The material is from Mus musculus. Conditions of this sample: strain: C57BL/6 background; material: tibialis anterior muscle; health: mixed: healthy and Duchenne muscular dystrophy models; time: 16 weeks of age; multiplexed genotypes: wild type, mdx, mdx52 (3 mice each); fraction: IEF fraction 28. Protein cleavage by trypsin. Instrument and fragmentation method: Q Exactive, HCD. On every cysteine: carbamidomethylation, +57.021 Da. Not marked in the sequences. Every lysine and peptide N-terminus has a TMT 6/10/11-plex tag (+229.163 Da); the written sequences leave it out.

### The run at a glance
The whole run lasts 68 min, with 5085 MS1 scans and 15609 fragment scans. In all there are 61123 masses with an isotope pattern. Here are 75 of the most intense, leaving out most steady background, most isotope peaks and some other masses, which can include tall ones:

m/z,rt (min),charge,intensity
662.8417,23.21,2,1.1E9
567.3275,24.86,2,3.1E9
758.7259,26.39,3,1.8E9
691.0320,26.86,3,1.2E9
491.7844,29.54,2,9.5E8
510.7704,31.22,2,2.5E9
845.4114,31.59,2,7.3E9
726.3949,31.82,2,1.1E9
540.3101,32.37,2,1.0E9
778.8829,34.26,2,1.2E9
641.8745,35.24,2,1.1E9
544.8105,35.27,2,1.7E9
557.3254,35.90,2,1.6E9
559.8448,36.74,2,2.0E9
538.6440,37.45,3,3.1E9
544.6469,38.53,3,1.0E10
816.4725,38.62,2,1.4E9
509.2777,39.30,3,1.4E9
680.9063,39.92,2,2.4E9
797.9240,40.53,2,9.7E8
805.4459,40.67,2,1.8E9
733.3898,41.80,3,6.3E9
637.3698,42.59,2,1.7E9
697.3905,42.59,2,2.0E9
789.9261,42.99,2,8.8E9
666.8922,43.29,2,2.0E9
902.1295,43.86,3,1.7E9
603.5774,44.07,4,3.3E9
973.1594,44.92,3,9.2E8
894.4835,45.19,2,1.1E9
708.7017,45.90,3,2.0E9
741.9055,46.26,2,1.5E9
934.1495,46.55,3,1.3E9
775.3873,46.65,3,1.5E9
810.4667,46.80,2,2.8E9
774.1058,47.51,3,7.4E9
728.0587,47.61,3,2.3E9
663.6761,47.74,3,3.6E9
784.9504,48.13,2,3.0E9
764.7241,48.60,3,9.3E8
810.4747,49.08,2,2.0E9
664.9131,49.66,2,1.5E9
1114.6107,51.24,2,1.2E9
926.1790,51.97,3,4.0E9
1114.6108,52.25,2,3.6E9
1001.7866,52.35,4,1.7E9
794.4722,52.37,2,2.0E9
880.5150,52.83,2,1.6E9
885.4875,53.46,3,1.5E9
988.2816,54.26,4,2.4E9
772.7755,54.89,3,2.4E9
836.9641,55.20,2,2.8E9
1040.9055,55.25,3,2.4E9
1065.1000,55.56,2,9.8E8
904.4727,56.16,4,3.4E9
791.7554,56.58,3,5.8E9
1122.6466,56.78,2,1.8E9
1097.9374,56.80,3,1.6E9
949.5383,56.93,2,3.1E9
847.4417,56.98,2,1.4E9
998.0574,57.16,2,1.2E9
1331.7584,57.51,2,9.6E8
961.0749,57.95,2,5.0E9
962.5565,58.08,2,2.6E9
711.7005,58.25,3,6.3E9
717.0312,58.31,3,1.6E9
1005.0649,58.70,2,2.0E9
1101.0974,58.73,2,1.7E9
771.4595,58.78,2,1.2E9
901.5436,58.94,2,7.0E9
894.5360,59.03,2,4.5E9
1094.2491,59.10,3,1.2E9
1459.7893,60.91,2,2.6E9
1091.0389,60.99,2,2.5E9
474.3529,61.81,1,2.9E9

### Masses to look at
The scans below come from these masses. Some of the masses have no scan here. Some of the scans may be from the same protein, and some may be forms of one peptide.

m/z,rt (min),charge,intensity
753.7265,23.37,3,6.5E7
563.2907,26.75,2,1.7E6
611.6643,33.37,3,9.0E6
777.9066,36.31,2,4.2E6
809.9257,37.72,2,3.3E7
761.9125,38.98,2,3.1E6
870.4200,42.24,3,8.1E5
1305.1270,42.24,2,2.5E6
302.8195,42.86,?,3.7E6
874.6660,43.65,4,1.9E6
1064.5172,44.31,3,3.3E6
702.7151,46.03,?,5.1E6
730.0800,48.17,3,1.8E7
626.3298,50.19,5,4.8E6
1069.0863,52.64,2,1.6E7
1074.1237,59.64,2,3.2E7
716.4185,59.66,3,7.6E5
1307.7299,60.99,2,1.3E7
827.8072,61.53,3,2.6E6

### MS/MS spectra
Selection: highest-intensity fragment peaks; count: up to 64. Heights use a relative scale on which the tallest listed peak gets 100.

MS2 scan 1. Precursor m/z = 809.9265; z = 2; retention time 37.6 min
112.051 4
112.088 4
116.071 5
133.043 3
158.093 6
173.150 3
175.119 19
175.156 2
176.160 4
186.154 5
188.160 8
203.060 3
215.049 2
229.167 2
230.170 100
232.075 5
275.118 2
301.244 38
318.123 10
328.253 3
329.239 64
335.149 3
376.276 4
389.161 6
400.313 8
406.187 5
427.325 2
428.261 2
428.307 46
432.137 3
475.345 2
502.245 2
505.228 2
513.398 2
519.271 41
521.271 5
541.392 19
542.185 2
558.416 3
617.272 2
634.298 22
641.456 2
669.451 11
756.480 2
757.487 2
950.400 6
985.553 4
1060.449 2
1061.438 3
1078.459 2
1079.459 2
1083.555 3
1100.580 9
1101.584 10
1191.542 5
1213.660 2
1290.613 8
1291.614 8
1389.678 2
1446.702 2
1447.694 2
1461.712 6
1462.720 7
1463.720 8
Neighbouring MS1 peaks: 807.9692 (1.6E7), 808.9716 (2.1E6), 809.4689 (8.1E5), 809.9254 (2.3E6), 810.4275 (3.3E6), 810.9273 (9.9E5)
Peaks accounted for:
whole tag	230.170
b1	329.239
b2	428.307
y4	519.271
a1	301.244
y5	634.298
b3	541.392
y1	175.119
b4	669.451
b8 13C	1101.584
y2-NH3	318.123
b8	1100.580
y11 13C	1291.614
a2	400.313
y11	1290.613
y3-NH3	389.161
y8	950.400
y1-NH3	158.093
internal AC	232.075
y10	1191.542
y3	406.187
b7	985.553
imm(R-NH3)	112.088
y9-NH3	1061.438
imm(C(cam))	133.043
y2	335.149
internal SNDD	432.137
b8-NH3	1083.555
y5-NH3	617.272
y9 13C	1079.459
a4	641.456
a3	513.398
y9-H2O	1060.449
y9	1078.459
b5	756.480
y4-NH3	502.245
b9	1213.660
Best match: VVIQSNDDIACR
Certainty: 99%
Protein: Ubiquitin carboxyl-terminal hydrolase 9X (Usp9x, P70398)

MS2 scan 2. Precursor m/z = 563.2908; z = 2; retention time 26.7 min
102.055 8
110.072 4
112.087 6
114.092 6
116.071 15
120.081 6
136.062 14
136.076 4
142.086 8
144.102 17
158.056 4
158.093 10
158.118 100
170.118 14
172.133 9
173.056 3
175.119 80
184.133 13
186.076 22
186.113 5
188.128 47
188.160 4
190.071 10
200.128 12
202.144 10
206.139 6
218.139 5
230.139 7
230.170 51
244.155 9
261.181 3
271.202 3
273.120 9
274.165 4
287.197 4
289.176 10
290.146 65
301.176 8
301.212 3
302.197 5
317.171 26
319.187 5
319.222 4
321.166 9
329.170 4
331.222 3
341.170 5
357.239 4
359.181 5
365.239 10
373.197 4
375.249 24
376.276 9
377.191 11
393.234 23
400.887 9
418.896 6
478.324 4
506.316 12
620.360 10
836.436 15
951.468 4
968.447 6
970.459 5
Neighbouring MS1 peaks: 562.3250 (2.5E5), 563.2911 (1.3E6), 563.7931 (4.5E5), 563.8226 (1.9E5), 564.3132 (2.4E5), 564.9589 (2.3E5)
Peaks accounted for:
y1	175.119
y2	290.146
whole tag	230.170
b1	393.234
b5	836.436
b2	506.316
a1	365.239
y1-NH3	158.093
b3	620.360
y2-NH3	273.120
imm(R-NH3)	112.087
b6	951.468
a2	478.324
imm(Y)	136.076
Best match: YLNTDDR
Certainty: 95%
Protein: N-acyl-phosphatidylethanolamine-hydrolyzing phospholipase D (Napepld, Q8BH82)

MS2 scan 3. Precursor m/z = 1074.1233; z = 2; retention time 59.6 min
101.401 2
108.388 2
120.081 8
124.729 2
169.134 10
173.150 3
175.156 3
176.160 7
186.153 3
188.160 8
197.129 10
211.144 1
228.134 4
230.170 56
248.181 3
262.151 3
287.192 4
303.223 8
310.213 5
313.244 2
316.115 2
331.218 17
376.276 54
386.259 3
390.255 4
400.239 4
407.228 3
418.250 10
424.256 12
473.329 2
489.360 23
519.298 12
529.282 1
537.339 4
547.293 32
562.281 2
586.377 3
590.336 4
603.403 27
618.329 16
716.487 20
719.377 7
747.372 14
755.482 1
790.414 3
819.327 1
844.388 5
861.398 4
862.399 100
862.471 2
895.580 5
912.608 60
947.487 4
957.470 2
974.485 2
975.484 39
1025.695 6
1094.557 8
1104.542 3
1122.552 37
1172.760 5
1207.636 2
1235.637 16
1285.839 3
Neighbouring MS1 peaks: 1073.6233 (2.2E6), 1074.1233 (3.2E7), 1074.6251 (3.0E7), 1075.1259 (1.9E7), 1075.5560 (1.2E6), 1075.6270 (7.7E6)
Peaks accounted for:
b6	862.399
y6	912.608
whole tag	230.170
y1	376.276
b7	975.484
b8	1122.552
b3	547.293
y3	603.403
y2	489.360
y4	716.487
b1	331.218
b4	618.329
b9	1235.637
b5	747.372
a3	519.298
internal PVLN	424.256
internal PV-CO	169.134
b2	418.250
internal PV	197.129
imm(F)	120.081
a1	303.223
a8	1094.557
a5	719.377
y7	1025.695
internal IPV	310.213
y8	1172.760
y6-NH3	895.580
b6-H2O	844.388
a7	947.487
a2	390.255
internal PVLNI	537.339
b2-H2O	400.239
internal LN	228.134
a4	590.336
b8-H2O	1104.542
y9	1285.839
y3-NH3	586.377
internal AED	316.115
a9	1207.636
b7-H2O	957.470
b3-H2O	529.282
internal IP	211.144
Best match: TSEAEDIFIPVLNIK
Certainty: 99%
Protein: Exopolyphosphatase PRUNE1 (Prune1, Q8BIW1)

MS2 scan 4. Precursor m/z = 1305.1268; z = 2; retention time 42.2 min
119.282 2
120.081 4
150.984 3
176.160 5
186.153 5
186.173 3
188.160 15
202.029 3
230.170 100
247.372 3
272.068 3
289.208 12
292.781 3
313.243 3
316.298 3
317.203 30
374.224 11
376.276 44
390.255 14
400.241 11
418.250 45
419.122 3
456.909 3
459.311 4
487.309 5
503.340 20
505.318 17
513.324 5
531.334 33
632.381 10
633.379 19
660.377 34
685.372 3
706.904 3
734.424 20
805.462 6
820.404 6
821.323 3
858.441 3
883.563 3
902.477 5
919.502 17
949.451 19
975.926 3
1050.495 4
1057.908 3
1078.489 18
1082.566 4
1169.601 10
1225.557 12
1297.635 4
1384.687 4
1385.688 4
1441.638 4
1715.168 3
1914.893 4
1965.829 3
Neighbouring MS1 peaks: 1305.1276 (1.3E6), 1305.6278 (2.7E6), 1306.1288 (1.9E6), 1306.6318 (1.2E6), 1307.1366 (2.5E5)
Peaks accounted for:
whole tag	230.170
b2	418.250
y1	376.276
b4	660.377
b3	531.334
b1	317.203
y4	734.424
a3	503.340
y3	633.379
b6	949.451
b7	1078.489
y6	919.502
y2	505.318
a2	390.255
a1	289.208
b8	1225.557
b2-H2O	400.241
y8	1169.601
a4	632.381
y5	805.462
b5	820.404
b3-H2O	513.324
y2-H2O	487.309
y6-NH3	902.477
y10 13C	1385.688
a7	1050.495
imm(F)	120.081
y7	1082.566
y10	1384.687
internal ECE	419.122
Best match: STIECEEFSQSYNATQEK
Certainty: 99%
Protein: Xin actin-binding repeat-containing protein 2 (Xirp2, Q4U4S6)

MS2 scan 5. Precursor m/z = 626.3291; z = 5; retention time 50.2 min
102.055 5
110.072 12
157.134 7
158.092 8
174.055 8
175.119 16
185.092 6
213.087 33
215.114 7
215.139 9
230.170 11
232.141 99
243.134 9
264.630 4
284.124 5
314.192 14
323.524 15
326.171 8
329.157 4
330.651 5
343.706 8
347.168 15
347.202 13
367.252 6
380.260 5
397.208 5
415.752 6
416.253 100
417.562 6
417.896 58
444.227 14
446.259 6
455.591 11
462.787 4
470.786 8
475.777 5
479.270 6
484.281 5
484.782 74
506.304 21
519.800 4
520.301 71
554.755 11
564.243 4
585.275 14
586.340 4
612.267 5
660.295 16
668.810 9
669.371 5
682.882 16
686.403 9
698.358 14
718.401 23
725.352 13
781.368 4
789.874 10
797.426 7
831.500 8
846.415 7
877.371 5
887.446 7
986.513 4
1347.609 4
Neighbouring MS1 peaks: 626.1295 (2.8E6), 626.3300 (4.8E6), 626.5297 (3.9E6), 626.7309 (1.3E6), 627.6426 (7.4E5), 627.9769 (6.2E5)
Peaks accounted for:
b3(2+)	416.253
y2	232.141
b4(2+)	484.782
b5(2+)	520.301
b7(3+)	417.896
internal PD	213.087
b9(2+)	718.401
b8(2+)	682.882
y1	175.119
y6	660.295
b4(3+)	323.524
y3	347.168
b5(3+)	347.202
y12(2+)	725.352
imm(H)	110.072
b8(3+)	455.591
y9(2+)	554.755
whole tag	230.170
y13(2+)	789.874
y11(2+)	668.810
internal LE	243.134
internal LE-CO	215.139
internal PDL	326.171
b3	831.500
y1-NH3	158.092
y2-NH3	215.114
y14(2+)	846.415
internal PS	185.092
b9(3+)	479.270
internal APDL	397.208
imm(E)	102.055
y10(2+)	612.267
internal APD	284.124
y6(2+)	330.651
b4-H2O(2+)	475.777
y13-NH3(2+)	781.368
internal DRYE	564.243
y3-H2O	329.157
Best match: EKDHAPDLALELIDRYEPSEN[Deamidated]GR selected as M+1
Certainty: 75%
Protein: 1-phosphatidylinositol 4,5-bisphosphate phosphodiesterase delta-4 (Plcd4, Q8K3R3), if the peptide is right

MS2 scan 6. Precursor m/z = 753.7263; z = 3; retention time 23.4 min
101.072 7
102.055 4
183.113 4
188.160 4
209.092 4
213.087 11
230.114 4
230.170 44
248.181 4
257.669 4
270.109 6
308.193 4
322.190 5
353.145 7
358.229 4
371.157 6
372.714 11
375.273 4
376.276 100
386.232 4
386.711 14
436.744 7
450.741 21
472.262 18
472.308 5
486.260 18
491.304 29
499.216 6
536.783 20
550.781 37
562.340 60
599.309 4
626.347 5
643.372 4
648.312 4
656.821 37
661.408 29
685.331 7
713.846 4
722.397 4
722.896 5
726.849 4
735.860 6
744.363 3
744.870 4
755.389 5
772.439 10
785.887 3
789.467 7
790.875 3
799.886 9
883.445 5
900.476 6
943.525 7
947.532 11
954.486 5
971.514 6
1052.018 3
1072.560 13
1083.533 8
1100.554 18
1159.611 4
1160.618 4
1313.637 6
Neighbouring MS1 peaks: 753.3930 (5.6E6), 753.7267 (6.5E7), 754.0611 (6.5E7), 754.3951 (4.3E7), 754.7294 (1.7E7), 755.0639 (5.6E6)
Peaks accounted for:
b4	661.408
b5-NH3	772.439
y12-NH3	1083.533
imm(Q)	101.072
b5	789.467
b9 13C	1160.618
b5-H2O(2+)	386.232
y1-H2O	102.055
b9	1159.611
y8	744.363
Best match: AFRGQGSEPAAITGGQVGPET
Certainty: 60%
Protein: EH domain-binding protein 1-like protein 1 (Ehbp1l1, Q99MS7), if the peptide is right

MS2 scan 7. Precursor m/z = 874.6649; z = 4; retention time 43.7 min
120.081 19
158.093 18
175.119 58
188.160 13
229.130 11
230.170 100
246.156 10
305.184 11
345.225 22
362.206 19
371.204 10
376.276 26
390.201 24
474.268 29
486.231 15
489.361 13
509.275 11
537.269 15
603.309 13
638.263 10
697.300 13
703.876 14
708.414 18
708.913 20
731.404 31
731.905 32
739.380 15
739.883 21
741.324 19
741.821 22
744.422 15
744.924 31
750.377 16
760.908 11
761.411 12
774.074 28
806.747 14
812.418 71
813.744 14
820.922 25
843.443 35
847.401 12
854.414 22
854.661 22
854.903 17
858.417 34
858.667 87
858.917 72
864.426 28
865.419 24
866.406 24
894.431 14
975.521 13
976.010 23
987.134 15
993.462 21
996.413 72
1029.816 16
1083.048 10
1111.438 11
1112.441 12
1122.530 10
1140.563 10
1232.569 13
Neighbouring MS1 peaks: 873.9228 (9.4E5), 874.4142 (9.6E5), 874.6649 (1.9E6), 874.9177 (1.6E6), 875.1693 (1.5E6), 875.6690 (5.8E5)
Peaks accounted for:
whole tag	230.170
parent-CH4SO(4+) 13C	858.667
parent-CH4SO(4+) 13C2	858.917
b6-CH4SO	996.413
y18(3+)	812.418
y1	175.119
parent-CH4SO(4+)	858.417
y4	474.268
y7	864.426
y17(3+)	774.074
b1	390.201
y3	345.225
y8	993.462
a1	362.206
imm(F)	120.081
y1-NH3	158.093
y6	750.377
internal DDRV	486.231
b2	537.269
b3	697.300
y5	603.309
b7-CH4SO 13C	1112.441
y7-NH3	847.401
b7-CH4SO	1111.438
y2-NH3	229.130
a2	509.275
internal DRV	371.204
y2	246.156
Best match: CFCM[Oxidation]TDDRVDKTLEQQENFEEVAR selected as M+1
Certainty: 55%
Other contenders: CFCM[Oxidation]TDDRVDKTLEQQ[Deamidated]ENFEEVAR (confidence 20%); CFCM[Oxidation]TDDRVDKTLEQ[Deamidated]QENFEEVAR (confidence 10%)
Protein: Ankyrin-3 (Ank3, G5E8K5)

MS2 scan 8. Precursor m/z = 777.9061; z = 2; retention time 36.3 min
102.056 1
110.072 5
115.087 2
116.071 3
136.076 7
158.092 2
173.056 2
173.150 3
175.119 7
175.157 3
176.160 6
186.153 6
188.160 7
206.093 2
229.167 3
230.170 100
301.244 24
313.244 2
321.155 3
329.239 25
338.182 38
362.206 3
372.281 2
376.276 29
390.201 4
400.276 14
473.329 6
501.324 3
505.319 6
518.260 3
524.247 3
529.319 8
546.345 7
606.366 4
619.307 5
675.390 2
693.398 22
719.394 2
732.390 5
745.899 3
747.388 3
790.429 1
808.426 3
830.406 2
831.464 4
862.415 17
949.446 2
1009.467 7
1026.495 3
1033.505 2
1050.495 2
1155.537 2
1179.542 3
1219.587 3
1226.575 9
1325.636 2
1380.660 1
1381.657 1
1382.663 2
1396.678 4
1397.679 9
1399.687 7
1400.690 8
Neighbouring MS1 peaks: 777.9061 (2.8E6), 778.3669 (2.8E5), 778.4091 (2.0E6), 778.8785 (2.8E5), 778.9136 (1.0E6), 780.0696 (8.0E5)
Peaks accounted for:
whole tag	230.170
y1	376.276
b1	329.239
a1	301.244
y4	693.398
b5	862.415
b2	400.276
y8	1226.575
b3	529.319
y6-NH3	1009.467
y2	505.319
y3	606.366
b8	1179.542
b4	747.388
a3	501.324
y6	1026.495
y5	808.426
b6	949.446
a2	372.281
b7	1050.495
y7	1155.537
y4-H2O	675.390
a4	719.394
imm(E)	102.056
Best match: VAEW[Dioxidation]DSTEK
Certainty: 90%
Protein: Rho guanine nucleotide exchange factor 10-like protein (Arhgef10l, A2AWP8)

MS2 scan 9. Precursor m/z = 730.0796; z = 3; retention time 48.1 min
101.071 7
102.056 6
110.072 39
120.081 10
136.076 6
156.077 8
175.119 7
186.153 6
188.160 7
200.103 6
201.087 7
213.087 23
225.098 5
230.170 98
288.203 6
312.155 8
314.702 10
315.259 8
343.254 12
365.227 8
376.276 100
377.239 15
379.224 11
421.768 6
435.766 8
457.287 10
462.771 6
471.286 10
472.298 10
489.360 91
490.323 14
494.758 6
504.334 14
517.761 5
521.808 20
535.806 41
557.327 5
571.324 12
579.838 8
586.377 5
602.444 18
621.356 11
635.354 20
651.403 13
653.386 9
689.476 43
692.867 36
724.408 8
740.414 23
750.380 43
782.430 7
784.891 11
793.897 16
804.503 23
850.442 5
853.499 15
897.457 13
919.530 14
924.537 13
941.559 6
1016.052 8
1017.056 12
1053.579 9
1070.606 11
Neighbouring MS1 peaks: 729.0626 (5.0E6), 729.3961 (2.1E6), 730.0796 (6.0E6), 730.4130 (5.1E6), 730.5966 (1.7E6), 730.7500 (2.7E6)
Peaks accounted for:
y1	376.276
whole tag	230.170
y2	489.360
y4	689.476
b11(2+)	750.380
b7(2+)	535.806
b10(2+)	692.867
y5	804.503
b4-NH3	740.414
b9(2+)	635.354
y3	602.444
b12(2+)	793.897
b5-NH3	853.499
y6	919.530
b6-NH3	924.537
b1	343.254
b8(2+)	571.324
b7	1070.606
b12-H2O(2+)	784.891
b4(2+)	379.224
b6(2+)	471.286
b2	472.298
b3(2+)	314.702
b7-NH3	1053.579
b5(2+)	435.766
parent-NH3(3+)	724.408
a1	315.259
imm(Q)	101.071
internal AE	201.087
imm(E)	102.056
b6-NH3(2+)	462.771
b6	941.559
internal AQ	200.103
b13(2+)	850.442
Best match: IERELAEAQDDSILK
Certainty: 99%
Protein: ATP synthase F(0) complex subunit e, mitochondrial (Atp5me, Q06185)

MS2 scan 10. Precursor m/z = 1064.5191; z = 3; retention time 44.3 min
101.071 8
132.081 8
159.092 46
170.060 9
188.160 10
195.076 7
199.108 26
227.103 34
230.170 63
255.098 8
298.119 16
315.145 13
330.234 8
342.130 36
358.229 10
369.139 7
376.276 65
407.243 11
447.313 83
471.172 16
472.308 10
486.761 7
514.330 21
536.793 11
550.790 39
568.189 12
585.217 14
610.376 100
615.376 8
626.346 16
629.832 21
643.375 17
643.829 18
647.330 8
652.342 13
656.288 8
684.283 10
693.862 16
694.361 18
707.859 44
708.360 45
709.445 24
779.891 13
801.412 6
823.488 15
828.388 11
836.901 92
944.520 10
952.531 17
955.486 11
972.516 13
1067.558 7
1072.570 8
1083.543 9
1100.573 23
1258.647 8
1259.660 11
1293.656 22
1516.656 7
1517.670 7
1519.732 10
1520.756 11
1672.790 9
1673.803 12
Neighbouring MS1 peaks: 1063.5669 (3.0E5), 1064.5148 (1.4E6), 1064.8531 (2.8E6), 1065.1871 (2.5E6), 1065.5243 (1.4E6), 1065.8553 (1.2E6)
Peaks accounted for:
y3	610.376
b11(2+)	836.901
y2	447.313
y1	376.276
whole tag	230.170
imm(W)	159.092
b9(2+) 13C	708.360
b9(2+)	707.859
b7(2+)	550.790
internal DPE	342.130
internal EP	227.103
internal PT	199.108
y4	709.445
b7	1100.573
y9	1293.656
b2	514.330
b8(2+)	643.829
y6	952.531
b3	643.375
b3-NH3	626.346
internal EPED	471.172
y5	823.488
internal PEDEN	585.217
b6	972.516
internal QW	315.145
b11 13C	1673.803
b11-NH3(2+)	828.388
b6-NH3	955.486
internal PEDENV	684.283
b1	358.229
a6	944.520
b11	1672.790
b7-NH3	1083.543
a7	1072.570
a1	330.234
imm(Q)	101.071
y9(2+)	647.330
a3	615.376
b6(2+)	486.761
y7	1067.558
Best match: QREPTMQWQE[Methyl]DPEPEDENVYAK
Certainty: 75%
Other contenders: QREPTMQWQED[Methyl]PEPEDENVYAK (confidence 15%)
Protein: NADH dehydrogenase [ubiquinone] 1 beta subcomplex subunit 11, mitochondrial (Ndufb11, O09111)

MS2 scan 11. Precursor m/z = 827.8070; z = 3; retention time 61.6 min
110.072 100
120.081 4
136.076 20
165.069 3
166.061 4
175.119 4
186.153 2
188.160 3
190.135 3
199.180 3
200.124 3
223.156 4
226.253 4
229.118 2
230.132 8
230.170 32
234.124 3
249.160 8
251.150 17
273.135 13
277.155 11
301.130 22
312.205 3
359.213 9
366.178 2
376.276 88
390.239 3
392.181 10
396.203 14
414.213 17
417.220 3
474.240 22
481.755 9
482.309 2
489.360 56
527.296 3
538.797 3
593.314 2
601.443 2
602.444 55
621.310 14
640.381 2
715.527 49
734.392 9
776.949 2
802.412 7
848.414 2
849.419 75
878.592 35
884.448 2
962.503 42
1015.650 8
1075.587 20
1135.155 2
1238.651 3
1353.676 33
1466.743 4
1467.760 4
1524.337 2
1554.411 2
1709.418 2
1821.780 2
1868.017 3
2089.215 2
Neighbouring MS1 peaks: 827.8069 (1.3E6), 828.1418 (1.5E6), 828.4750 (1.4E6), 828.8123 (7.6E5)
Peaks accounted for:
imm(H)	110.072
y1	376.276
b5	849.419
y2	489.360
y3	602.444
y4	715.527
b6	962.503
y5	878.592
b9	1353.676
whole tag	230.170
b2	474.240
internal HY	301.130
imm(Y)	136.076
b7	1075.587
internal IH	251.150
internal IHY	414.213
b3	621.310
internal HY-CO	273.135
internal LY	277.155
internal LYD	392.181
b4	734.392
b1	359.213
internal LY-CO	249.160
y6	1015.650
b11(2+)	802.412
internal IH-CO	223.156
imm(F)	120.081
internal IHYI	527.296
b8	1238.651
internal ILY	390.239
a3	593.314
internal DIH	366.178
internal LD	229.118
Best match: EDFLDILYDIHYILIK
Certainty: 99%
Protein: Laminin subunit alpha-2 (Lama2, Q60675)

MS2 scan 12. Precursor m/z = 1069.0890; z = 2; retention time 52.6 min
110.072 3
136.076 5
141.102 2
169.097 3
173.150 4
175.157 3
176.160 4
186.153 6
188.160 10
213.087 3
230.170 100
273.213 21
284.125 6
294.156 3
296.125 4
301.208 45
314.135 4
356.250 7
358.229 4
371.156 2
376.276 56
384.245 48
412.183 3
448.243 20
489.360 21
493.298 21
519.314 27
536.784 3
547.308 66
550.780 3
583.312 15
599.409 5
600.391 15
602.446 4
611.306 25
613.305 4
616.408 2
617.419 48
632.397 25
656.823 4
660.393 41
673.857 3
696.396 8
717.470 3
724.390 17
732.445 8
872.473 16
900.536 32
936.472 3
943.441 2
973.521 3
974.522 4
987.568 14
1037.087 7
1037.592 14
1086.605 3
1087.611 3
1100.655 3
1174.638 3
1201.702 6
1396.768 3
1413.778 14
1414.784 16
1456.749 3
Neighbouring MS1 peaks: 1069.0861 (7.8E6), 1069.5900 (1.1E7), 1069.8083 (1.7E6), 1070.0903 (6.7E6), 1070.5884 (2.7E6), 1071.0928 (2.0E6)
Peaks accounted for:
whole tag	230.170
b3-CH4SO	547.308
y1	376.276
y3	617.419
b2-CH4SO	384.245
b1	301.208
b4-CH4SO	660.393
y6	900.536
b3	611.306
a1	273.213
y2	489.360
b2	448.243
b4	724.390
y11 13C	1414.784
b6-CH4SO	872.473
a3	583.312
y3-NH3	600.391
parent-CH4SO(2+) 13C	1037.592
y7	987.568
y11	1413.778
a4	696.396
y4	732.445
parent-CH4SO(2+)	1037.087
y9	1201.702
internal PAD	284.125
y3-H2O	599.409
imm(Y)	136.076
internal PDT	314.135
internal PDT-H2O	296.125
b7-CH4SO 13C	974.522
internal PADQ	412.183
b7-CH4SO	973.521
b6	936.472
internal PD	213.087
b12-CH4SO	1456.749
internal PA	169.097
b8-CH4SO 13C	1087.611
y8	1100.655
b8-CH4SO	1086.605
internal PA-CO	141.102
internal SPAD	371.156
Best match: AM[Oxidation]YLPDTLSPADQLK
Certainty: 99%
Protein: Mitochondrial proton/calcium exchanger protein (Letm1, Q9Z2I0)

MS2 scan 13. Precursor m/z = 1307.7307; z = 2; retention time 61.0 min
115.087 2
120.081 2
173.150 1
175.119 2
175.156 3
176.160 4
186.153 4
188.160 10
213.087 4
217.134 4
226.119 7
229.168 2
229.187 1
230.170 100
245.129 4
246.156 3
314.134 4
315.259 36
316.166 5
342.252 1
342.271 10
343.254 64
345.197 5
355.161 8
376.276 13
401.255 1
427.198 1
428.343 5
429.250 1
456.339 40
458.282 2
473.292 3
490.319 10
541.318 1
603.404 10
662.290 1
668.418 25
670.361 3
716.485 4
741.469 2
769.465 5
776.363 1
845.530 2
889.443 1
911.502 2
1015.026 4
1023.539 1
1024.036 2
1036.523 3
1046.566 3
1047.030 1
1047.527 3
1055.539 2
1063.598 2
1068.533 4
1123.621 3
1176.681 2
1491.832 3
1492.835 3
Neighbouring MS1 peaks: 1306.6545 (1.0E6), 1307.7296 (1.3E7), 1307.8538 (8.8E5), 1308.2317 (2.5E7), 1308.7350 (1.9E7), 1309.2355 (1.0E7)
Peaks accounted for:
whole tag	230.170
b1	343.254
b2	456.339
a1	315.259
b4	668.418
y1	376.276
y2	490.319
y3	603.404
internal PQE	355.161
internal PQ	226.119
a2	428.343
internal PFA	316.166
b5	769.465
y4	716.485
internal PD	213.087
internal PDT	314.134
internal PF	245.129
internal PF-CO	217.134
b8	1123.621
y2-NH3	473.292
y10 13C	1492.835
y6-NH3	1046.566
y10	1491.832
imm(F)	120.081
a5	741.469
y5	845.530
y6	1063.598
y7	1176.681
internal PFALW[Dioxidation]E	776.363
internal PFAL	429.250
Best match: ILPDTPQEPFALW[Dioxidation]EILNK
Certainty: 90%
Protein: Collagen alpha-1(XIV) chain (Col14a1, Q80X19)

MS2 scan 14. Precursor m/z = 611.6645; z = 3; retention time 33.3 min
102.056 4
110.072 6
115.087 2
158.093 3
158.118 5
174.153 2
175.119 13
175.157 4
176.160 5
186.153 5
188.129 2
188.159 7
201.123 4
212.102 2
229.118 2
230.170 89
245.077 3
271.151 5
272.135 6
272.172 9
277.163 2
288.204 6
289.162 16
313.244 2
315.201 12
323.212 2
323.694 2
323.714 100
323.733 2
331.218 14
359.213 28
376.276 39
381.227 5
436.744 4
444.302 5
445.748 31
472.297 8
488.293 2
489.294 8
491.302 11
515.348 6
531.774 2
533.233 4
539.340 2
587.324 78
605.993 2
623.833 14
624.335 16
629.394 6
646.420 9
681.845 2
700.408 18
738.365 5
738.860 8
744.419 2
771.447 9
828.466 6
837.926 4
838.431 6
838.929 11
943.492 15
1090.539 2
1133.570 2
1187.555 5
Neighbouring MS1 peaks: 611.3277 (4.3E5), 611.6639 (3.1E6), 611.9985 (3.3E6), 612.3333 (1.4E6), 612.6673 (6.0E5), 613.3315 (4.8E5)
Peaks accounted for:
y3(2+)	323.714
whole tag	230.170
b3	587.324
y1	376.276
y5(2+)	445.748
b1	359.213
b4	700.408
y9(2+) 13C	624.335
b7	943.492
y9(2+)	623.833
a1	331.218
y3-NH3(2+)	315.201
b5	771.447
y3	646.420
b2	472.297
y2-NH3	515.348
y3-NH3	629.394
b6	828.466
y4(2+)	381.227
internal NR	271.151
a2	444.302
b9	1187.555
internal LD-CO	201.123
y5-H2O(2+)	436.744
imm(E)	102.056
internal DE	245.077
parent-NH3(3+)	605.993
internal LD	229.118
y8	1133.570
y7(2+)	531.774
y4-NH3	744.419
Best match: ELDIAGDEDNRK
Certainty: 99%
Protein: SH3 domain-binding glutamic acid-rich protein (Sh3bgr, Q9WUZ7)

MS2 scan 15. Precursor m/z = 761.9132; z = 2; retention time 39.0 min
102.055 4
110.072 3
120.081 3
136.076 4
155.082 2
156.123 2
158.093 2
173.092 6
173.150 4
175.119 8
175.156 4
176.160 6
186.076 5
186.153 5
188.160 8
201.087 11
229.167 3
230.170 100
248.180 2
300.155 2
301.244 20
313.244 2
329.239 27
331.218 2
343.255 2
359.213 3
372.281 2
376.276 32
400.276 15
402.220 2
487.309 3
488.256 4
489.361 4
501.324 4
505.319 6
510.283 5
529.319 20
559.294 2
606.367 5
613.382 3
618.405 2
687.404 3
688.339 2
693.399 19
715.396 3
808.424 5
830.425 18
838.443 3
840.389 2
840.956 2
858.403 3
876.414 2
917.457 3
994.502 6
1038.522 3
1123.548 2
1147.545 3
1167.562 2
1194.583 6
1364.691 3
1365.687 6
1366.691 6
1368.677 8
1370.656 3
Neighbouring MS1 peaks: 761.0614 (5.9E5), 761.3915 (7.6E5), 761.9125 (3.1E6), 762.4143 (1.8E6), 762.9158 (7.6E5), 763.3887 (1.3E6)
Against scan 8, this peptide measures about 31.99 Da lighter. The peaks in common include scan 8's b1, b2, b3, y1, y2, y3, y4 and y5. Moved by the same mass: scan 8's b4 to 715.396, b5 to 830.425, b6 to 917.457, b8 to 1147.545, y6 to 994.502.
Peaks accounted for:
whole tag	230.170
y1	376.276
b1	329.239
a1	301.244
b3	529.319
y4	693.399
b5	830.425
b2	400.276
internal AE	201.087
y6	994.502
y8	1194.583
y2	505.319
internal AE-CO	173.092
y5	808.424
y3	606.367
a3	501.324
imm(E)	102.055
b6	917.457
b8	1147.545
y2-H2O	487.309
b4	715.396
a4	687.404
y7	1123.548
a2	372.281
Best match: VAEWDSTEK
Certainty: 99%
Protein: Rho guanine nucleotide exchange factor 10-like protein (Arhgef10l, A2AWP8)

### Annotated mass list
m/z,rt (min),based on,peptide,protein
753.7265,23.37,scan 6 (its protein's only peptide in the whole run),AFRGQGSEPAAITGGQVGPET (uncertain),"Ehbp1l1, if the peptide is right (rests on one peptide)"
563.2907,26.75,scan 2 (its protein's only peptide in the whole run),YLNTDDR,Napepld (rests on one peptide)
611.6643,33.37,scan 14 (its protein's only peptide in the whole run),ELDIAGDEDNRK,Sh3bgr (rests on one peptide)
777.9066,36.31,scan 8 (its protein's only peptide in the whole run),VAEW[Dioxidation]DSTEK,Arhgef10l (rests on one peptide)
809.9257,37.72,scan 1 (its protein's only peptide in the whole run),VVIQSNDDIACR,Usp9x (rests on one peptide)
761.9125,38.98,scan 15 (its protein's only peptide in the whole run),VAEWDSTEK,Arhgef10l (rests on one peptide)
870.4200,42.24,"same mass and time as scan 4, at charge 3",STIECEEFSQSYNATQEK,Xirp2
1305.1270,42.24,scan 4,STIECEEFSQSYNATQEK,Xirp2
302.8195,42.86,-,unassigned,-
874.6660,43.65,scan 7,CFCM[Oxidation]TDDRVDKTLEQQENFEEVAR selected as M+1 (modification uncertain),Ank3
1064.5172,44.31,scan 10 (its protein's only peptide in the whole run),QREPTMQWQE[Methyl]DPEPEDENVYAK (site uncertain),Ndufb11 (rests on one peptide)
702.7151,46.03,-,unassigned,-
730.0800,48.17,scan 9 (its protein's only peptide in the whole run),IERELAEAQDDSILK,Atp5me (rests on one peptide)
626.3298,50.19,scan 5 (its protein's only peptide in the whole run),EKDHAPDLALELIDRYEPSEN[Deamidated]GR selected as M+1 (uncertain),"Plcd4, if the peptide is right (rests on one peptide)"
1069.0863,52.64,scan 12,AM[Oxidation]YLPDTLSPADQLK,Letm1
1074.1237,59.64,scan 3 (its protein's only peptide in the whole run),TSEAEDIFIPVLNIK,Prune1 (rests on one peptide)
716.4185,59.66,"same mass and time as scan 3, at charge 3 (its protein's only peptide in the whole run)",TSEAEDIFIPVLNIK,Prune1 (rests on one peptide)
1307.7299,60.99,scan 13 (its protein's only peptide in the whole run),ILPDTPQEPFALW[Dioxidation]EILNK,Col14a1 (rests on one peptide)
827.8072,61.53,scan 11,EDFLDILYDIHYILIK,Lama2